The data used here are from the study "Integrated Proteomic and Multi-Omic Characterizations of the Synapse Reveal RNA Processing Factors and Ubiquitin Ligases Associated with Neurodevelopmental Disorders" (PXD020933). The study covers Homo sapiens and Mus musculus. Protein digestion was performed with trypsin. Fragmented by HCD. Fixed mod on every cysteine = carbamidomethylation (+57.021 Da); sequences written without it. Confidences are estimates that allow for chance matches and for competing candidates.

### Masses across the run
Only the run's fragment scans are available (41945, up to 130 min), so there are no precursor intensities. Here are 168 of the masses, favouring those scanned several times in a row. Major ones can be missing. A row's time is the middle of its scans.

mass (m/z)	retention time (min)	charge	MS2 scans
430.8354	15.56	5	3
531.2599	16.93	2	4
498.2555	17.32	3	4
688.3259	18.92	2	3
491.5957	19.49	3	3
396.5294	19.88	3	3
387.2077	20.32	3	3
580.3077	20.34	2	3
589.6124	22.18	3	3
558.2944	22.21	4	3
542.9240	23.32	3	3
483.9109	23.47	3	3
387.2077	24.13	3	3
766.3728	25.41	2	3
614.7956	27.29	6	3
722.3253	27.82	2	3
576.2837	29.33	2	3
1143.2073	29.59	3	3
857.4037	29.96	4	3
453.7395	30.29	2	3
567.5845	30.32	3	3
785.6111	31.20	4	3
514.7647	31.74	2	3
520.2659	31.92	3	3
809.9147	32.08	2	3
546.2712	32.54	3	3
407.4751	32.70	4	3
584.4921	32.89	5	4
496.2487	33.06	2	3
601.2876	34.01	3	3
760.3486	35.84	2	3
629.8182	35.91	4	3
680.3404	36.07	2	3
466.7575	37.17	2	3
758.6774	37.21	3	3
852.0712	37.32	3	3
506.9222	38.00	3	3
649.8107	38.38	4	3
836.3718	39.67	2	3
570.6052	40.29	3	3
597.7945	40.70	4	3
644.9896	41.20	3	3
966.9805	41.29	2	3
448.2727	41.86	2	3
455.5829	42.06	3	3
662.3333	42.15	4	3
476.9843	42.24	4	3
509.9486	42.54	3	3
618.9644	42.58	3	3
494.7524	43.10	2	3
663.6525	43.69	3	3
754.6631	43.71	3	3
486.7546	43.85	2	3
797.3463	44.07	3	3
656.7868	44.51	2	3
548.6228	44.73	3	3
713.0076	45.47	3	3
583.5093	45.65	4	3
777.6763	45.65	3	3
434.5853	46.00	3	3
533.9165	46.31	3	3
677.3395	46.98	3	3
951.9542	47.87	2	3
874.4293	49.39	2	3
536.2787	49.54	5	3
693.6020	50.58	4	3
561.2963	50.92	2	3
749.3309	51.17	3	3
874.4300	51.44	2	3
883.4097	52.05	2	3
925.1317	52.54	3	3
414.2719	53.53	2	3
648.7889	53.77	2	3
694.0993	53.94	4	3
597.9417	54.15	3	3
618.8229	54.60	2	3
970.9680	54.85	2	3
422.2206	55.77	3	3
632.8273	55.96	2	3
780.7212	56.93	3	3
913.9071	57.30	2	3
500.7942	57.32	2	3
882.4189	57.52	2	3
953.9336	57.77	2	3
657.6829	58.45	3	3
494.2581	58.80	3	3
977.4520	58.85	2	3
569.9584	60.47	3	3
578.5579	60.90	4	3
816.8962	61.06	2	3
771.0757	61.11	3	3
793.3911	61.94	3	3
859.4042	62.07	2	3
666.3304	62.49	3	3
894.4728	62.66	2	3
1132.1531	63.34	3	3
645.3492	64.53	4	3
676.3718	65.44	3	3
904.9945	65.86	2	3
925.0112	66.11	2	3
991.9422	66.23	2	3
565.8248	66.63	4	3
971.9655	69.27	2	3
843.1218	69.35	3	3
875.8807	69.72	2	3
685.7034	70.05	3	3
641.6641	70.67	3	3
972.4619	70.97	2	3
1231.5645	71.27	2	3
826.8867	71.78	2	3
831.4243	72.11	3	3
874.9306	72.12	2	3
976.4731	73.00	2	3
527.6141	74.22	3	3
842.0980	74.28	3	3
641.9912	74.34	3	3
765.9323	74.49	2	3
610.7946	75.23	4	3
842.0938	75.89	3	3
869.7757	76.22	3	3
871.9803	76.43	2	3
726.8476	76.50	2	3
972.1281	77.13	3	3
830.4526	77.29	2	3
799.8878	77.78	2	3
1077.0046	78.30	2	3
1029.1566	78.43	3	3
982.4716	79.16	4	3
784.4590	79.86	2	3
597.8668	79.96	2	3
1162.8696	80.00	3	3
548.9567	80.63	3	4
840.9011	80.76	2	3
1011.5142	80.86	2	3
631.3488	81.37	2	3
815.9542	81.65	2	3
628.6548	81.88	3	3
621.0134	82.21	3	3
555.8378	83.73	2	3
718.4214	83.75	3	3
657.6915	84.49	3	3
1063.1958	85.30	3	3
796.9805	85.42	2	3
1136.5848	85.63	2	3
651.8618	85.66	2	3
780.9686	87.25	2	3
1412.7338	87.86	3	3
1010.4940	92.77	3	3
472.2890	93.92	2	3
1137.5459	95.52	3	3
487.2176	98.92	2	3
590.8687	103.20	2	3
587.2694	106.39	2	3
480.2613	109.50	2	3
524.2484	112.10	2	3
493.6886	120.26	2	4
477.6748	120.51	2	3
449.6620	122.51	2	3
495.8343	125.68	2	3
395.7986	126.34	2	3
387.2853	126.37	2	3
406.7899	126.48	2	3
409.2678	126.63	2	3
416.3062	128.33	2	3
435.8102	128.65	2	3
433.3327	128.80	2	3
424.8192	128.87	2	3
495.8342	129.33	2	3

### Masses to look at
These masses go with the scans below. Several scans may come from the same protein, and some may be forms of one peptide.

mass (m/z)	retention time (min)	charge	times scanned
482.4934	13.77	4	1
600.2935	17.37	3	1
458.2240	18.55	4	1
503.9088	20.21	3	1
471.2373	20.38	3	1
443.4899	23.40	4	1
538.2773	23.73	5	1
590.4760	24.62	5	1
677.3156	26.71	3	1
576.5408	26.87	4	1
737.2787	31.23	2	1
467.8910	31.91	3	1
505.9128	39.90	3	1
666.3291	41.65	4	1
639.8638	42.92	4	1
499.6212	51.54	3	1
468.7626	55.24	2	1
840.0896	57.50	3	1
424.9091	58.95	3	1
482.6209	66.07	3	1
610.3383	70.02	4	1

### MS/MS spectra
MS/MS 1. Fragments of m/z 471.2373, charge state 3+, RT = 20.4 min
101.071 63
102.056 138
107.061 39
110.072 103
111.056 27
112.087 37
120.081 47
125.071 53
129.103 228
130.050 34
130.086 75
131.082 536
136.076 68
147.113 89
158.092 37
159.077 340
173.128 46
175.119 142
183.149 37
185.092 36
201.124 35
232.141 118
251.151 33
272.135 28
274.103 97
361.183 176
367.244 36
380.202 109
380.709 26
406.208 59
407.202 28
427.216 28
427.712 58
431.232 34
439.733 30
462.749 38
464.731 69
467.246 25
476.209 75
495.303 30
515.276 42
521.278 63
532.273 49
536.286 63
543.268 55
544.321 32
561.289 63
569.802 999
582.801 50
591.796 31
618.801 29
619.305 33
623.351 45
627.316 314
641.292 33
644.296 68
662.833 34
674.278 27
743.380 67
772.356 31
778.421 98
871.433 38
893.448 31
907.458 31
Assignment: SADPIRQPADEGR (99%)
Source protein: Thrombospondin type-1 domain-containing protein 7A (THSD7A, Q9UPZ6)
Ion assignments: y10²⁺ 569.802; a2 131.082; b2 159.077; y11²⁺ 627.316; y3 361.183; y1 175.119; imm. E 102.056; y2 232.141; y10³⁺ 380.202; b3 274.103; y4 476.209; y8²⁺ 464.731; y6 644.296; y10-NH3²⁺ 561.289; y9²⁺ 521.278; imm. Q 101.071; imm. R-NH3 112.087; y1-NH3 158.092; internal PIR 367.244; y12²⁺ 662.833; y11-NH3²⁺ 13C 619.305; y7 772.356; internal PIRQ 495.303; y11-NH3²⁺ 618.801

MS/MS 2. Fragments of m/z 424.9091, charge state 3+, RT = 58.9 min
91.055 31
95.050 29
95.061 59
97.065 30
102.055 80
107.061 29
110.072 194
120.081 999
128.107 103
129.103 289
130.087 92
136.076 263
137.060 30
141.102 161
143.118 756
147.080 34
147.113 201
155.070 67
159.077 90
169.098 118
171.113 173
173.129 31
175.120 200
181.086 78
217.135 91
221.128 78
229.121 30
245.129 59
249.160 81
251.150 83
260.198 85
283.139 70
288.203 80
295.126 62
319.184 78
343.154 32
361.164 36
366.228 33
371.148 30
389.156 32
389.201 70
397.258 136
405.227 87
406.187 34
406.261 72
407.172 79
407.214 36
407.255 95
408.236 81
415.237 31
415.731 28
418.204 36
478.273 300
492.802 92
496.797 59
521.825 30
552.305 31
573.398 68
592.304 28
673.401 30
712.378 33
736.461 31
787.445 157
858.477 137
Assignment: GIFPANYIHLK (50%); else GLFPANYIHLK (50%)
I/L variants: identical fragment masses.
Source protein: Dedicator of cytokinesis protein 3 (DOCK3, Q8IZD9)
Ion assignments for the leading candidate: imm. F 120.081; a2 143.118; y8²⁺ 478.273; y1-H2O 129.103; imm. Y 136.076; y1 147.113; imm. H 110.072; b2 171.113; internal PA-CO 141.102; y6 787.445; y7 858.477; y3 397.258; internal PA 169.098; y1-NH3 130.087; internal FP-CO 217.135; y2 260.198; internal IH 251.150; y8³⁺ 319.184; internal PAN 283.139; internal FP 245.129; b4 415.237; y5 673.401

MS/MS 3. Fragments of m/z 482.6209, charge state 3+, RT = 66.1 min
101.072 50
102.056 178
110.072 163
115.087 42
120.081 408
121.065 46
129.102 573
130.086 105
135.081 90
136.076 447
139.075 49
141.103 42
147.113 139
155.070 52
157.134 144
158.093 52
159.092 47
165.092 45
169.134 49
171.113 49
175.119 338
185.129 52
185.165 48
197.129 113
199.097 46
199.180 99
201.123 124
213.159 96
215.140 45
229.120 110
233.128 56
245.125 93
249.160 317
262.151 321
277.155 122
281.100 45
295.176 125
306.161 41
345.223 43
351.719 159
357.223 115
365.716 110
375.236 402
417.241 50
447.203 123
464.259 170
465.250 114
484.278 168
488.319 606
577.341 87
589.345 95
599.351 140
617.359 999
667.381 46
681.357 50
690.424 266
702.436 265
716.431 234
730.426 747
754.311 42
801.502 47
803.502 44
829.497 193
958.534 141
Assignment: LSRPYLVELLSR (99%)
Source protein: Capping protein-inhibiting regulator of actin dynamics (CRACD, Q6ZU35)
Ion assignments: y5 617.359; b6 730.426; y4 488.319; imm. Y 136.076; y3 375.236; y1 175.119; y2 262.151; internal YL-CO 249.160; y6 716.431; b7 829.497; imm. E 102.056; b8 958.534; y5-H2O 599.351; b2 201.123; internal YL 277.155; b3 357.223; b6²⁺ 365.716; internal VE 229.120; internal LV 213.159; y2-NH3 245.125; y1-NH3 158.093; internal LV-CO 185.165; a7 801.502

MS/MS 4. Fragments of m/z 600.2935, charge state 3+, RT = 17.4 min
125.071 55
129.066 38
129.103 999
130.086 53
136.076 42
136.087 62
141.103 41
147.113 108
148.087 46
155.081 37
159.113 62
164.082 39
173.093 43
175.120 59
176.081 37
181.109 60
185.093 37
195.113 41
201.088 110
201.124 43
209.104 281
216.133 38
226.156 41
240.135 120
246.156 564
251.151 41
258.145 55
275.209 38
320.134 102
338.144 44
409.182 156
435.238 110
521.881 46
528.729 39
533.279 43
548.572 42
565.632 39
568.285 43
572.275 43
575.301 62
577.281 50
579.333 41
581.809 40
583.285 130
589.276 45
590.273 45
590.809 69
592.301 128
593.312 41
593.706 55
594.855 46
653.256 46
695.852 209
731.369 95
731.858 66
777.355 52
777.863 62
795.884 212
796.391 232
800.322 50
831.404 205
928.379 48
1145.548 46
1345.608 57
Assignment: HAEAPAGENPPRGPGDAR (99%)
Source protein: Capping protein-inhibiting regulator of actin dynamics (CRACD, Q6ZU35)
Ion assignments: y2 246.156; b2 209.104; y16²⁺ 13C 796.391; y16²⁺ 795.884; y14²⁺ 695.852; y17²⁺ 831.404; b4 409.182; y11²⁺ 583.285; internal APA 240.135; b3-H2O 320.134; y15²⁺ 731.369; b16²⁺ 13C 777.863; a2 181.109; y1 175.120; b16²⁺ 777.355; b6 577.281; b3 338.144; y6 572.275

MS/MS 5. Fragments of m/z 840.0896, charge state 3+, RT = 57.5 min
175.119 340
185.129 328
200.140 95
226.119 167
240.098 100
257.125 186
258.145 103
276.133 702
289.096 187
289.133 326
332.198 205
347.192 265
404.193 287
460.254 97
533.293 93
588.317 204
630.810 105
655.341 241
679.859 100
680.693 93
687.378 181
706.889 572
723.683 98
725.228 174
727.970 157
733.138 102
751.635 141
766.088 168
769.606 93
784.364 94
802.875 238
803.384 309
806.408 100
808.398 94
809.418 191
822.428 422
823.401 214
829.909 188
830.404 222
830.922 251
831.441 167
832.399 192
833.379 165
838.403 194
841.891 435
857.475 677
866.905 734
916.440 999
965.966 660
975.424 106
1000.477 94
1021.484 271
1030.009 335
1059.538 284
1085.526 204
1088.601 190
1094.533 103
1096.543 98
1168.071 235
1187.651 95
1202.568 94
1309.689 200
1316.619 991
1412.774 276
Assignment: ALFQQVVGACKPCSDPNLSVAEK (99%)
Source protein: Dedicator of cytokinesis protein 3 (DOCK3, Q8IZD9)
Ion assignments: y17²⁺ 916.440; y12 1316.619; y16²⁺ 866.905; internal FQ 276.133; y8 857.475; y18²⁺ 965.966; y19²⁺ 1030.009; b2 185.129; internal CK 289.133; internal FQQ 404.193; y10 1059.538; y19-NH3²⁺ 1021.484; y3 347.192; y14²⁺ 802.875; b3 332.198; y20-NH3²⁺ 1085.526; b5 588.317; y15²⁺ 838.403; internal GAC 289.096; internal QQ 257.125; b6 687.378; y2-H2O 258.145; b4 460.254; y5 533.293

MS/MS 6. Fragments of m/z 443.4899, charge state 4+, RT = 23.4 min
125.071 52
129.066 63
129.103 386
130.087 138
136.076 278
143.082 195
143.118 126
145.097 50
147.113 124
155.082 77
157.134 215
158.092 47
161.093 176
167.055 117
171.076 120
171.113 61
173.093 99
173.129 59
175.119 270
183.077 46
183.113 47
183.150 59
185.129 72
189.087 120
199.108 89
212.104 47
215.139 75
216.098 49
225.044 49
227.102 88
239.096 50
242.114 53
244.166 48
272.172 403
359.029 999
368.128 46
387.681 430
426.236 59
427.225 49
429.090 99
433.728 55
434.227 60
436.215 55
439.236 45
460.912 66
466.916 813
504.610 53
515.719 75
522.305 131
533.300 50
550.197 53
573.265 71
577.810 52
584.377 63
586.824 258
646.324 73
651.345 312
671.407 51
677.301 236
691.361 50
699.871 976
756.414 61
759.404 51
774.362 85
Assignment: STALPEEKRPETAVSR (99%)
Source protein: Capping protein-inhibiting regulator of actin dynamics (CRACD, Q6ZU35)
Ion assignments: y12²⁺ 699.871; y12³⁺ 466.916; y11²⁺ 651.345; y1 175.119; y10²⁺ 586.824; a2 161.093; y9²⁺ 522.305; b2 189.087; b2-H2O 171.076; y13²⁺ 756.414; y13³⁺ 504.610; b3-H2O 242.114; y7 759.404; y5 533.300; y12-NH3²⁺ 691.361; y1-NH3 158.092; precursor-NH3⁴⁺ 439.236

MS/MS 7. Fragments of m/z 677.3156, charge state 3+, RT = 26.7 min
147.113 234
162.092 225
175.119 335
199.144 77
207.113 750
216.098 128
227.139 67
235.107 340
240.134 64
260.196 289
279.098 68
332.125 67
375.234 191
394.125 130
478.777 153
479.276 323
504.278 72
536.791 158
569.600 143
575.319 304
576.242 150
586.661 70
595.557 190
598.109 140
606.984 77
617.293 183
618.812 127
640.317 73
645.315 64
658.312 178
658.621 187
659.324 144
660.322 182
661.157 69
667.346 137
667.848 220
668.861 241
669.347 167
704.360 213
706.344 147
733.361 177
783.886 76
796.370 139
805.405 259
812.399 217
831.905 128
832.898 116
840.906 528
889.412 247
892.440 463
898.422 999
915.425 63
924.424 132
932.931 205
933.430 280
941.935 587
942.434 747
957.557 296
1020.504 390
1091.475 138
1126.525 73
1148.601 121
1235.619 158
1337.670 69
Assignment: FSDGGTETSKQSTEAESIR (99%)
Source protein: Capping protein-inhibiting regulator of actin dynamics (CRACD, Q6ZU35)
Ion assignments: y17²⁺ 898.422; a2 207.113; y18²⁺ 13C 942.434; y18²⁺ 941.935; y16²⁺ 840.906; y8 892.440; y9 1020.504; b2 235.107; y1 175.119; y5 575.319; y18-NH3²⁺ 933.430; y7 805.405; y17-H2O²⁺ 889.412; y15²⁺ 812.399; y6 704.360; y18-H2O²⁺ 932.931; y3 375.234; y12-NH3²⁺ 660.322; y13²⁺ 733.361; y11 1235.619; internal QS 216.098; y16-H2O²⁺ 831.905; y10 1148.601; y14²⁺ 783.886; y4 504.278; b3-H2O 332.125

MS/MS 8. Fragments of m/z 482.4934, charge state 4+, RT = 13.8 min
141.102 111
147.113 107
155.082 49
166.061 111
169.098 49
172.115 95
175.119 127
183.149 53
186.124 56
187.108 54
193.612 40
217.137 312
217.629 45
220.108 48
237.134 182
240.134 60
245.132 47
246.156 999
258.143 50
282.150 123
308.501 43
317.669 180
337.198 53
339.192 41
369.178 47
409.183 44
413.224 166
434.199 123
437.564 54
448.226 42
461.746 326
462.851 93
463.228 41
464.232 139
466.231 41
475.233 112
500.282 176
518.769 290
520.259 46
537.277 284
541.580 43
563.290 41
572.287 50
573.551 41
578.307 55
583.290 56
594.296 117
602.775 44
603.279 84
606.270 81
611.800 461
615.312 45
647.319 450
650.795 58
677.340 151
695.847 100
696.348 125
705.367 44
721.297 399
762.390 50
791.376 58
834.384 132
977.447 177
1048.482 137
Compared with scan 4, the neutral mass is about 128.09 Da heavier. Recurring here: scan 4's y1, y2, y11²⁺ and y14²⁺. Moved by the same mass: scan 4's b2 to 337.198 (b3 here), b4 to 537.277 (b5 here), b6 to 705.367 (b7 here).
Assignment: KHAEAPAGENPPRGPGDAR (99%)
Source protein: Capping protein-inhibiting regulator of actin dynamics (CRACD, Q6ZU35)
Ion assignments: y2 246.156; y12²⁺ 611.800; y13²⁺ 647.319; y9²⁺ 461.746; y10²⁺ 518.769; b5 537.277; b6²⁺ 317.669; y8²⁺ 413.224; y14³⁺ 464.232; y1 175.119; y14²⁺ 13C 696.348; internal AP-CO 141.102; y14²⁺ 695.847; internal APA 240.134; y11²⁺ 583.290; b3 337.198; b8 762.390; internal GP 155.082; internal AP 169.098; internal AEAP 369.178; internal HAEA 409.183; b7 705.367; b4-H2O 448.226

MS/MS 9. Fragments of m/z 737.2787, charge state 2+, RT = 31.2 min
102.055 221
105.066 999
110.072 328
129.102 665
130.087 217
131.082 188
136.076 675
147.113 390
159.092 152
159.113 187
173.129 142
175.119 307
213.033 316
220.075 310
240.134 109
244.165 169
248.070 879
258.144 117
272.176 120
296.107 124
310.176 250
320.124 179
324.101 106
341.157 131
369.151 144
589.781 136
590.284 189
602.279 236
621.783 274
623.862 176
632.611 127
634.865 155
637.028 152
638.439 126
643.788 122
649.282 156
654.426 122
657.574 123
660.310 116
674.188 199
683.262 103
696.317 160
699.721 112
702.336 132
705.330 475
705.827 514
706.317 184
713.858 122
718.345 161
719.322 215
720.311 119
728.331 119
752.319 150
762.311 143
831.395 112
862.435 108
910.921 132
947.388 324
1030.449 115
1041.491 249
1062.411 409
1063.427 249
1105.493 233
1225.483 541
Assignment: SCYDGQCYEYK selected as M+1 (99%)
Source protein: Thrombospondin type-1 domain-containing protein 7A (THSD7A, Q9UPZ6)
Ion assignments: b2 248.070; imm. Y 136.076; y1-H2O 129.102; y9 1225.483; y8 1062.411; y1 147.113; y7 947.388; a2 220.075; y2 310.176; y4 602.279; imm. E 102.055; y1-NH3 130.087; y5 762.311

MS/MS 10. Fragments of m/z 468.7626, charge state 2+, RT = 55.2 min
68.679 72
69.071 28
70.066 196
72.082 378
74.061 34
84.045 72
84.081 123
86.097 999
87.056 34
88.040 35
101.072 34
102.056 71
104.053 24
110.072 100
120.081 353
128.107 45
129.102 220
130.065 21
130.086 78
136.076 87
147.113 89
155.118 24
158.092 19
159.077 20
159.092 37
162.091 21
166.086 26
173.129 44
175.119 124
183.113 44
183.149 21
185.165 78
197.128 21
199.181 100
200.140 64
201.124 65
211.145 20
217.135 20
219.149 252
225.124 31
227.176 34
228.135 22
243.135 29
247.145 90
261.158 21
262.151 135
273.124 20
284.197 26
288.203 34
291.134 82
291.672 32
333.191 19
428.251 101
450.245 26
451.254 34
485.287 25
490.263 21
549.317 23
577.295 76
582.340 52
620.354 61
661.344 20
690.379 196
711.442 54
Assignment: FVLSLDSR (98%)
Source protein: Dedicator of cytokinesis protein 3 (DOCK3, Q8IZD9)
Ion assignments: imm. L/I 86.097; imm. V 72.082; imm. F 120.081; a2 219.149; y6 690.379; y2 262.151; y1 175.119; b2 247.145; y5 577.295; internal LS 201.124; internal LS-CO 173.129; internal LS-H2O 183.113; imm. D 88.040; y4 490.263; y1-NH3 158.092

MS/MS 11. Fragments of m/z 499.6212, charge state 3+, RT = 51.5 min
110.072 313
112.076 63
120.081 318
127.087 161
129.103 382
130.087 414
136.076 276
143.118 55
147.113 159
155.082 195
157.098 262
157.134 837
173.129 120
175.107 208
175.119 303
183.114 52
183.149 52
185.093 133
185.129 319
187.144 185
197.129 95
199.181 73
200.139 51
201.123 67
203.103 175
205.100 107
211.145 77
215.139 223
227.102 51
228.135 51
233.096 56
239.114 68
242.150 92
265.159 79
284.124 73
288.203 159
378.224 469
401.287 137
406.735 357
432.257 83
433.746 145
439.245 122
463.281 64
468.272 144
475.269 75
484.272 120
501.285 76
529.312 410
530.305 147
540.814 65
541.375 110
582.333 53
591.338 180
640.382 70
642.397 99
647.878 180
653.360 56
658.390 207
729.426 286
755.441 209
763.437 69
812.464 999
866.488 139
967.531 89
Assignment: TTLTLTHSLPGISR (99%)
Source protein: Dedicator of cytokinesis protein 3 (DOCK3, Q8IZD9)
Ion assignments: y5 529.312; imm. H 110.072; y1 175.119; y7 729.426; a2 175.107; y11²⁺ 591.338; y12²⁺ 647.878; b2 203.103; y8²⁺ 433.746; y8 866.488; b2-H2O 185.093; y9²⁺ 484.272; y6 642.397; y9 967.531; y4 432.257; y5²⁺ 265.159; y9-H2O²⁺ 475.269; y10²⁺ 540.814; y11-H2O²⁺ 582.333

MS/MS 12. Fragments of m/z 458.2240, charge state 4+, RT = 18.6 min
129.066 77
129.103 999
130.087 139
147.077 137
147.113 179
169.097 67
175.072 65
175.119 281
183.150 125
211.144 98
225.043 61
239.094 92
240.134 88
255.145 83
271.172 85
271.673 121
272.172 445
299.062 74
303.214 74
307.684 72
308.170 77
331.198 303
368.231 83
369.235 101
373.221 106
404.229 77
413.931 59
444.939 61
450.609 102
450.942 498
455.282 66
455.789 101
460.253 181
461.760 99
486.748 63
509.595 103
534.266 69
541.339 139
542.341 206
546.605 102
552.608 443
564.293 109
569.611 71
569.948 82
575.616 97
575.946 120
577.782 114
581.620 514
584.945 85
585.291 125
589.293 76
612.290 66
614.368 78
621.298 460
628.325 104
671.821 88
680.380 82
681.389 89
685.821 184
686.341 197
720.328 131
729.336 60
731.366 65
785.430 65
Assignment: SSERDQLRPGDESTPR (99%)
Source protein: Capping protein-inhibiting regulator of actin dynamics (CRACD, Q6ZU35)
Ion assignments: y15³⁺ 581.620; b11²⁺ 621.298; y2 272.172; y14³⁺ 552.608; y1 175.119; b12²⁺ 685.821; y4 460.253; a2 147.077; b13-H2O²⁺ 720.328; y10²⁺ 564.293; y3 373.221; y11²⁺ 628.325; y13³⁺ 509.595; y2-NH3 255.145; y5 589.293; b11-H2O²⁺ 612.290; b2 175.072; b8²⁺ 486.748; b13²⁺ 729.336

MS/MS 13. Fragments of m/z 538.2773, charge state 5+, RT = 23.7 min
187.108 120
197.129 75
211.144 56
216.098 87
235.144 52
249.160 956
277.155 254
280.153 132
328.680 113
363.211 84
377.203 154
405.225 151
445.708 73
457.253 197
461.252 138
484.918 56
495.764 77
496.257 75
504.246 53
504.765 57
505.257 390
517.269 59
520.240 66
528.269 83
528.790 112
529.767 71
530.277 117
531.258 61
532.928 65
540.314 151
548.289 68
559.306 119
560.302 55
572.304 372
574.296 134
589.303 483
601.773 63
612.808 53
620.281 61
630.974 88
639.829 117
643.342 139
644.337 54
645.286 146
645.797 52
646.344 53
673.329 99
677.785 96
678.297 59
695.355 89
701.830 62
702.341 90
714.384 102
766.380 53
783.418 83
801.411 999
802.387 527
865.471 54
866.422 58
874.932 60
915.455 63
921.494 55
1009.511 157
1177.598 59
Assignment: SVPVAHPGPPPASSQTPAPEHDKAANK (90%)
Source protein: Capping protein-inhibiting regulator of actin dynamics (CRACD, Q6ZU35)
Ion assignments: y11²⁺ 589.303; y9²⁺ 505.257; y9 1009.511; internal PVAH 405.225; b10-H2O²⁺ 461.252; b2 187.108; y12²⁺ 639.829; y7 783.418; y9-H2O²⁺ 496.257; y17²⁺ 874.932; y11 1177.598; y17-NH3²⁺ 866.422; b10-H2O 921.494; y6 646.344; y7-NH3 766.380

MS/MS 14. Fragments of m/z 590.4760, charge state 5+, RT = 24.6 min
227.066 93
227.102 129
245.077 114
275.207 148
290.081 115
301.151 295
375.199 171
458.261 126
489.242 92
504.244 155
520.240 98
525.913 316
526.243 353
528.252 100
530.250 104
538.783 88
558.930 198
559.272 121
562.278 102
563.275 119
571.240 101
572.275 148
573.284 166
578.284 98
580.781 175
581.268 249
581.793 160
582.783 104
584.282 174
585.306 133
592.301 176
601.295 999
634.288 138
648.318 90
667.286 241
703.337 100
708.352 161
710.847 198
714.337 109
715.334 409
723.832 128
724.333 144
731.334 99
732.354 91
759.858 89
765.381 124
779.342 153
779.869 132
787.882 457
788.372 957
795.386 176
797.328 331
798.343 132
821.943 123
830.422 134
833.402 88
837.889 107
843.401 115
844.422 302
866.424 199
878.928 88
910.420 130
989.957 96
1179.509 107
Assignment: LKPEGQREHSEEPGICEEQNPEAER (90%)
Source protein: Capping protein-inhibiting regulator of actin dynamics (CRACD, Q6ZU35)
Ion assignments: y5 601.295; b14²⁺ 787.882; y6 715.334; b15²⁺ 844.422; y5²⁺ 301.151; b12²⁺ 710.847; y3 375.199; b10-NH3²⁺ 573.284; b10²⁺ 581.793; y4 504.244; b15³⁺ 563.275; y7 843.401

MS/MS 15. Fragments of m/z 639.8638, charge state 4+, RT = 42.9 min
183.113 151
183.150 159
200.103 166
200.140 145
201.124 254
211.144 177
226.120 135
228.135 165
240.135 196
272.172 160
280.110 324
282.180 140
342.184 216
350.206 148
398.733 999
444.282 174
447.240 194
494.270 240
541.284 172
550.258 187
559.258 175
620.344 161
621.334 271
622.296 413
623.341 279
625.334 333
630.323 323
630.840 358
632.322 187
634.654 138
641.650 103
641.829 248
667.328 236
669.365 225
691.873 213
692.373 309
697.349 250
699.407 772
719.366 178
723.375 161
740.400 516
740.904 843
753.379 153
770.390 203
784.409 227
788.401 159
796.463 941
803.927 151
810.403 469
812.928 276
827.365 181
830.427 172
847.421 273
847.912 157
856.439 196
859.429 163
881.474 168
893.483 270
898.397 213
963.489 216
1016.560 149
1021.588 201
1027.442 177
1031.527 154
Assignment: MPLAQKPALAPKPTSQTPPASPLSK (90%)
Source protein: Capping protein-inhibiting regulator of actin dynamics (CRACD, Q6ZU35)
Ion assignments: y8²⁺ 398.733; y8 796.463; y7 699.407; b6 669.365; b3 342.184; b10 1021.588; y4 444.282; b5 541.284; y7²⁺ 350.206; internal PLA 282.180

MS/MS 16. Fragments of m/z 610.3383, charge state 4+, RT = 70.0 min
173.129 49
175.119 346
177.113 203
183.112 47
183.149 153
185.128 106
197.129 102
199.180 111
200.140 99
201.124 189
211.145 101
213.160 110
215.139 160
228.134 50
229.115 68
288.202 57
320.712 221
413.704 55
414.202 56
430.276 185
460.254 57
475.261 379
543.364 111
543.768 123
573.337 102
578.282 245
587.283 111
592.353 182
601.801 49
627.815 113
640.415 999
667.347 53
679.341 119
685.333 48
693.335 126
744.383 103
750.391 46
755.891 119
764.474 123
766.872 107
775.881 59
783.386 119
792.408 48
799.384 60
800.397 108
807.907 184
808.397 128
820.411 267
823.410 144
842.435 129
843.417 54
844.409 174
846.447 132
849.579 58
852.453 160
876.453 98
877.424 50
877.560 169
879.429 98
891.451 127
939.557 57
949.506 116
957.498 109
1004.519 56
Assignment: RHFSSAGTIESVNLDAIPLAIAR (99%)
Source protein: Capping protein-inhibiting regulator of actin dynamics (CRACD, Q6ZU35)
Ion assignments: y6 640.415; y1 175.119; b11-H2O²⁺ 578.282; y6²⁺ 320.712; y4 430.276; b15²⁺ 807.907; b8 844.409; b17-NH3²⁺ 891.451; b10²⁺ 543.768; b12-H2O²⁺ 627.815; y5 543.364; b11²⁺ 587.283; b9 957.498; b15-NH3²⁺ 799.384; y9 939.557; internal NLDA 414.202; b8-H2O²⁺ 413.704; b16²⁺ 843.417; b13-NH3²⁺ 685.333; b14²⁺ 750.391

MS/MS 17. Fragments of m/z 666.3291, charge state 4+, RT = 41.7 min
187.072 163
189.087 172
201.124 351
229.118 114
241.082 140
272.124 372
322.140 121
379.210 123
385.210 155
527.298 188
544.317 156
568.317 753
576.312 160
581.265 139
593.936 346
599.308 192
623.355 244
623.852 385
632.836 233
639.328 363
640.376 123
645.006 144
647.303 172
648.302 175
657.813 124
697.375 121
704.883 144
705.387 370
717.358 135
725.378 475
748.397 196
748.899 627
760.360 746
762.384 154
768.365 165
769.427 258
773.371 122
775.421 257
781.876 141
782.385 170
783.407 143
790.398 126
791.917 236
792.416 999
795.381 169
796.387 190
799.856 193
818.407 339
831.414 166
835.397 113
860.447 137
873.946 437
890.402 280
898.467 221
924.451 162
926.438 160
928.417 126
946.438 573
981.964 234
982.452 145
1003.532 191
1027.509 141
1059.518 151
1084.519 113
Assignment: RQELLEEEGEGQEPPLEAERAPR (90%)
Source protein: Capping protein-inhibiting regulator of actin dynamics (CRACD, Q6ZU35)
Ion assignments: y10²⁺ 568.317; y13²⁺ 725.378; y15²⁺ 818.407; b6 769.427; b5-NH3 623.355; y11²⁺ 632.836; b7 898.467; b4 527.298; b6²⁺ 385.210; y19-H2O²⁺ 1059.518; b17²⁺ 982.452; b8 1027.509; y10³⁺ 379.210; b5 640.376; b9 1084.519

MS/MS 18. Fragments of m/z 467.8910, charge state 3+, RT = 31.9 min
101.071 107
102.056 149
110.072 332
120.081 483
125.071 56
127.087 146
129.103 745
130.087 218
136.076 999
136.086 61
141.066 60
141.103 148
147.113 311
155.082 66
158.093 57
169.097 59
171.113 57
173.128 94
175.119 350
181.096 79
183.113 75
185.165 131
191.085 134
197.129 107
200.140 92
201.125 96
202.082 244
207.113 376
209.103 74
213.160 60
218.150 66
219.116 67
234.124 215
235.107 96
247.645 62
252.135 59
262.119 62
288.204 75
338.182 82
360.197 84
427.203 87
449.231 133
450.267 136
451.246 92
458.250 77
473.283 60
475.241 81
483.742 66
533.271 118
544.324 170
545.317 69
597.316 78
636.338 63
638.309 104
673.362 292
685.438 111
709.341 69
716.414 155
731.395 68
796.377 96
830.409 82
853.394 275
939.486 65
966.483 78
Assignment: AYSNLGSAYHYR (99%)
Source protein: Tetratricopeptide repeat protein 28 (TTC28, Q96AY4)
Ion assignments: imm. Y 136.076; a2 207.113; y1 175.119; imm. H 110.072; y7 853.394; y4 638.309; y6 796.377; b2 235.107; y7²⁺ 427.203; y2 338.182; y3 475.241; y8 966.483; y5 709.341; y8²⁺ 483.742; y1-NH3 158.093

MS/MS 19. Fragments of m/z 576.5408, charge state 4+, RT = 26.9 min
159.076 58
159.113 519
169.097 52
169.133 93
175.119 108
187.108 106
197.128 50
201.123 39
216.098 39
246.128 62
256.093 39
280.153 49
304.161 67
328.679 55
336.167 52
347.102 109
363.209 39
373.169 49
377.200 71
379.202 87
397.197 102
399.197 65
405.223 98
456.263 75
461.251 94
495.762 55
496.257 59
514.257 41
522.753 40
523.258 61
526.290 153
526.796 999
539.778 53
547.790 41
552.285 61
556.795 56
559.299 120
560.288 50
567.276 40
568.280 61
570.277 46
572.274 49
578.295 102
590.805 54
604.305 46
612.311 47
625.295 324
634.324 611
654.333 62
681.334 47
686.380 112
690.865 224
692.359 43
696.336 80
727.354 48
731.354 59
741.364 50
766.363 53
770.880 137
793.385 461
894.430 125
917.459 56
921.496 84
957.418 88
Compared with scan 13, the neutral mass is about 384.22 Da lighter. Shared peaks include scan 13's b2. Shifted by that mass, divided by the ion's charge: scan 13's y7 to 399.197 (y3 here), y9 to 625.295 (y5 here), y11 to 793.385 (y7 here), y11²⁺ to 397.197 (y7²⁺ here).
Assignment: SVPVAHPGPPPASSQTPAPEHDK (90%)
Source protein: Capping protein-inhibiting regulator of actin dynamics (CRACD, Q6ZU35)
Ion assignments: a2 159.113; y7 793.385; y5 625.295; y15-H2O²⁺ 770.880; y8 894.430; internal PVAHPG 559.299; b2 187.108; y7²⁺ 397.197; internal PVAH 405.223; b10-H2O²⁺ 461.251; b10-H2O 921.496; y6 696.336; y3 399.197; y14²⁺ 731.354; b2-H2O 169.097; b21³⁺ 681.334

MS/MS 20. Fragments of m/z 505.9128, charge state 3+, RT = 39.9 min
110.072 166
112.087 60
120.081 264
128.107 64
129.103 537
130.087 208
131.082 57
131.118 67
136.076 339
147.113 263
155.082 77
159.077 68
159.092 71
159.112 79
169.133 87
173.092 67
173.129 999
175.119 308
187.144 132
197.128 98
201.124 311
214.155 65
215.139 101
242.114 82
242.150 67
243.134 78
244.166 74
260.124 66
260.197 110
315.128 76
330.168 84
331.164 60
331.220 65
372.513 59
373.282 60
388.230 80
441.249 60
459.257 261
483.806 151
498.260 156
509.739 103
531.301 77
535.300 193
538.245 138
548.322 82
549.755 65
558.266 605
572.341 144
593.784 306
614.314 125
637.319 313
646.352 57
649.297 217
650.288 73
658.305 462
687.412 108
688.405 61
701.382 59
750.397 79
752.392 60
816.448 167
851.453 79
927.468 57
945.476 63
Assignment: SLEAPGWEDAERR (99%)
Source protein: Capping protein-inhibiting regulator of actin dynamics (CRACD, Q6ZU35)
Ion assignments: a2 173.129; y9²⁺ 558.266; y11²⁺ 658.305; b2 201.124; y1 175.119; y10²⁺ 593.784; y11-H2O²⁺ 649.297; b5 498.260; y8²⁺ 509.739; b3 330.168; y4 531.301; imm. W 159.092; y9-NH3²⁺ 549.755; y2 331.220; imm. R-NH3 112.087
Another precursor seems to contribute: KSTAALEEDAQILK (3+, m/z 506.28): y1 147.113; y2 260.197; y3 373.282; b5 459.257; b6 572.341; b7 701.382; y7 816.448

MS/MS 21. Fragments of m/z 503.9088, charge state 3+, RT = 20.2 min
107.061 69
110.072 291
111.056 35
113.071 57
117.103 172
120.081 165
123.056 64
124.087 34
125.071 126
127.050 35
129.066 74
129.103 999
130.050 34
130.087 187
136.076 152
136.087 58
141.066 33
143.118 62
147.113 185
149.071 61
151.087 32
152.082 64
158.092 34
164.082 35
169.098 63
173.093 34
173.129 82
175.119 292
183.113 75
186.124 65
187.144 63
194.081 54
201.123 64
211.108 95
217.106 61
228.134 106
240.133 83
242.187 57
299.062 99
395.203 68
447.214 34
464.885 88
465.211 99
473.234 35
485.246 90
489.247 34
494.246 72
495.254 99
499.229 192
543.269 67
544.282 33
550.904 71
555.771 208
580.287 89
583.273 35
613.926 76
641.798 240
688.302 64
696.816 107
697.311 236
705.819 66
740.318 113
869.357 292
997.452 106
Assignment: VQGDIKECGQGYR (99%)
Source protein: Thrombospondin type-1 domain-containing protein 7A (THSD7A, Q9UPZ6)
Ion assignments: y1 175.119; y7 869.357; y11²⁺ 641.798; y12-NH3²⁺ 697.311; y9²⁺ 555.771; y8²⁺ 499.229; imm. Y 136.076; y6 740.318; y12-H2O²⁺ 696.816; y8 997.452; b2 228.134; b5-H2O 495.254; b2-NH3 211.108; y5 580.287; y3 395.203; y12²⁺ 705.819; y1-NH3 158.092

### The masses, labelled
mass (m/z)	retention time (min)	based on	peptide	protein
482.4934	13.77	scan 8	KHAEAPAGENPPRGPGDAR	CRACD
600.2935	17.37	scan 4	HAEAPAGENPPRGPGDAR	CRACD
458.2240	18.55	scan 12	SSERDQLRPGDESTPR	CRACD
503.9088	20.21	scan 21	VQGDIKECGQGYR	THSD7A
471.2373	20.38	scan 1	SADPIRQPADEGR	THSD7A
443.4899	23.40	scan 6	STALPEEKRPETAVSR	CRACD
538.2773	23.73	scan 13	SVPVAHPGPPPASSQTPAPEHDKAANK	CRACD
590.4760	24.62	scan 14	LKPEGQREHSEEPGICEEQNPEAER	CRACD
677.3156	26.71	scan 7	FSDGGTETSKQSTEAESIR	CRACD
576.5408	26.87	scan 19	SVPVAHPGPPPASSQTPAPEHDK	CRACD
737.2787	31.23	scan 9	SCYDGQCYEYK selected as M+1	THSD7A
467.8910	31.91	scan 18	AYSNLGSAYHYR	TTC28
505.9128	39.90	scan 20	SLEAPGWEDAERR	CRACD
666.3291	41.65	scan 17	RQELLEEEGEGQEPPLEAERAPR	CRACD
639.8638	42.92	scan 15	MPLAQKPALAPKPTSQTPPASPLSK	CRACD
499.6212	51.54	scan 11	TTLTLTHSLPGISR	DOCK3
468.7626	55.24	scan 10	FVLSLDSR	DOCK3
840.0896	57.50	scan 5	ALFQQVVGACKPCSDPNLSVAEK	DOCK3
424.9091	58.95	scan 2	GIFPANYIHLK (I or L uncertain)	DOCK3
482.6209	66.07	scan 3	LSRPYLVELLSR	CRACD
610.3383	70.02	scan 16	RHFSSAGTIESVNLDAIPLAIAR	CRACD

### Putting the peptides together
- Scans 1, 9 and 21: 3 peptides of Thrombospondin type-1 domain-containing protein 7A (THSD7A, Q9UPZ6). These scans cover residues 987-999, 1190-1202 and 1468-1478 of its 1657 residues.
- Scans 2, 5, 10 and 11: 4 peptides of Dedicator of cytokinesis protein 3 (DOCK3, Q8IZD9). These scans cover residues 55-65, 769-776, 1479-1492 and 1811-1833 of its 2030 residues.
- Scans 3, 4, 6, 7, 8, 12, 13, 14, 15, 16, 17, 19 and 20: 13 peptides of Capping protein-inhibiting regulator of actin dynamics (CRACD, Q6ZU35). These scans cover residues 129-151, 266-288, 294-306, 436-460, 628-646, 685-700, 728-746, 928-991 and 1147-1162 of its 1233 residues.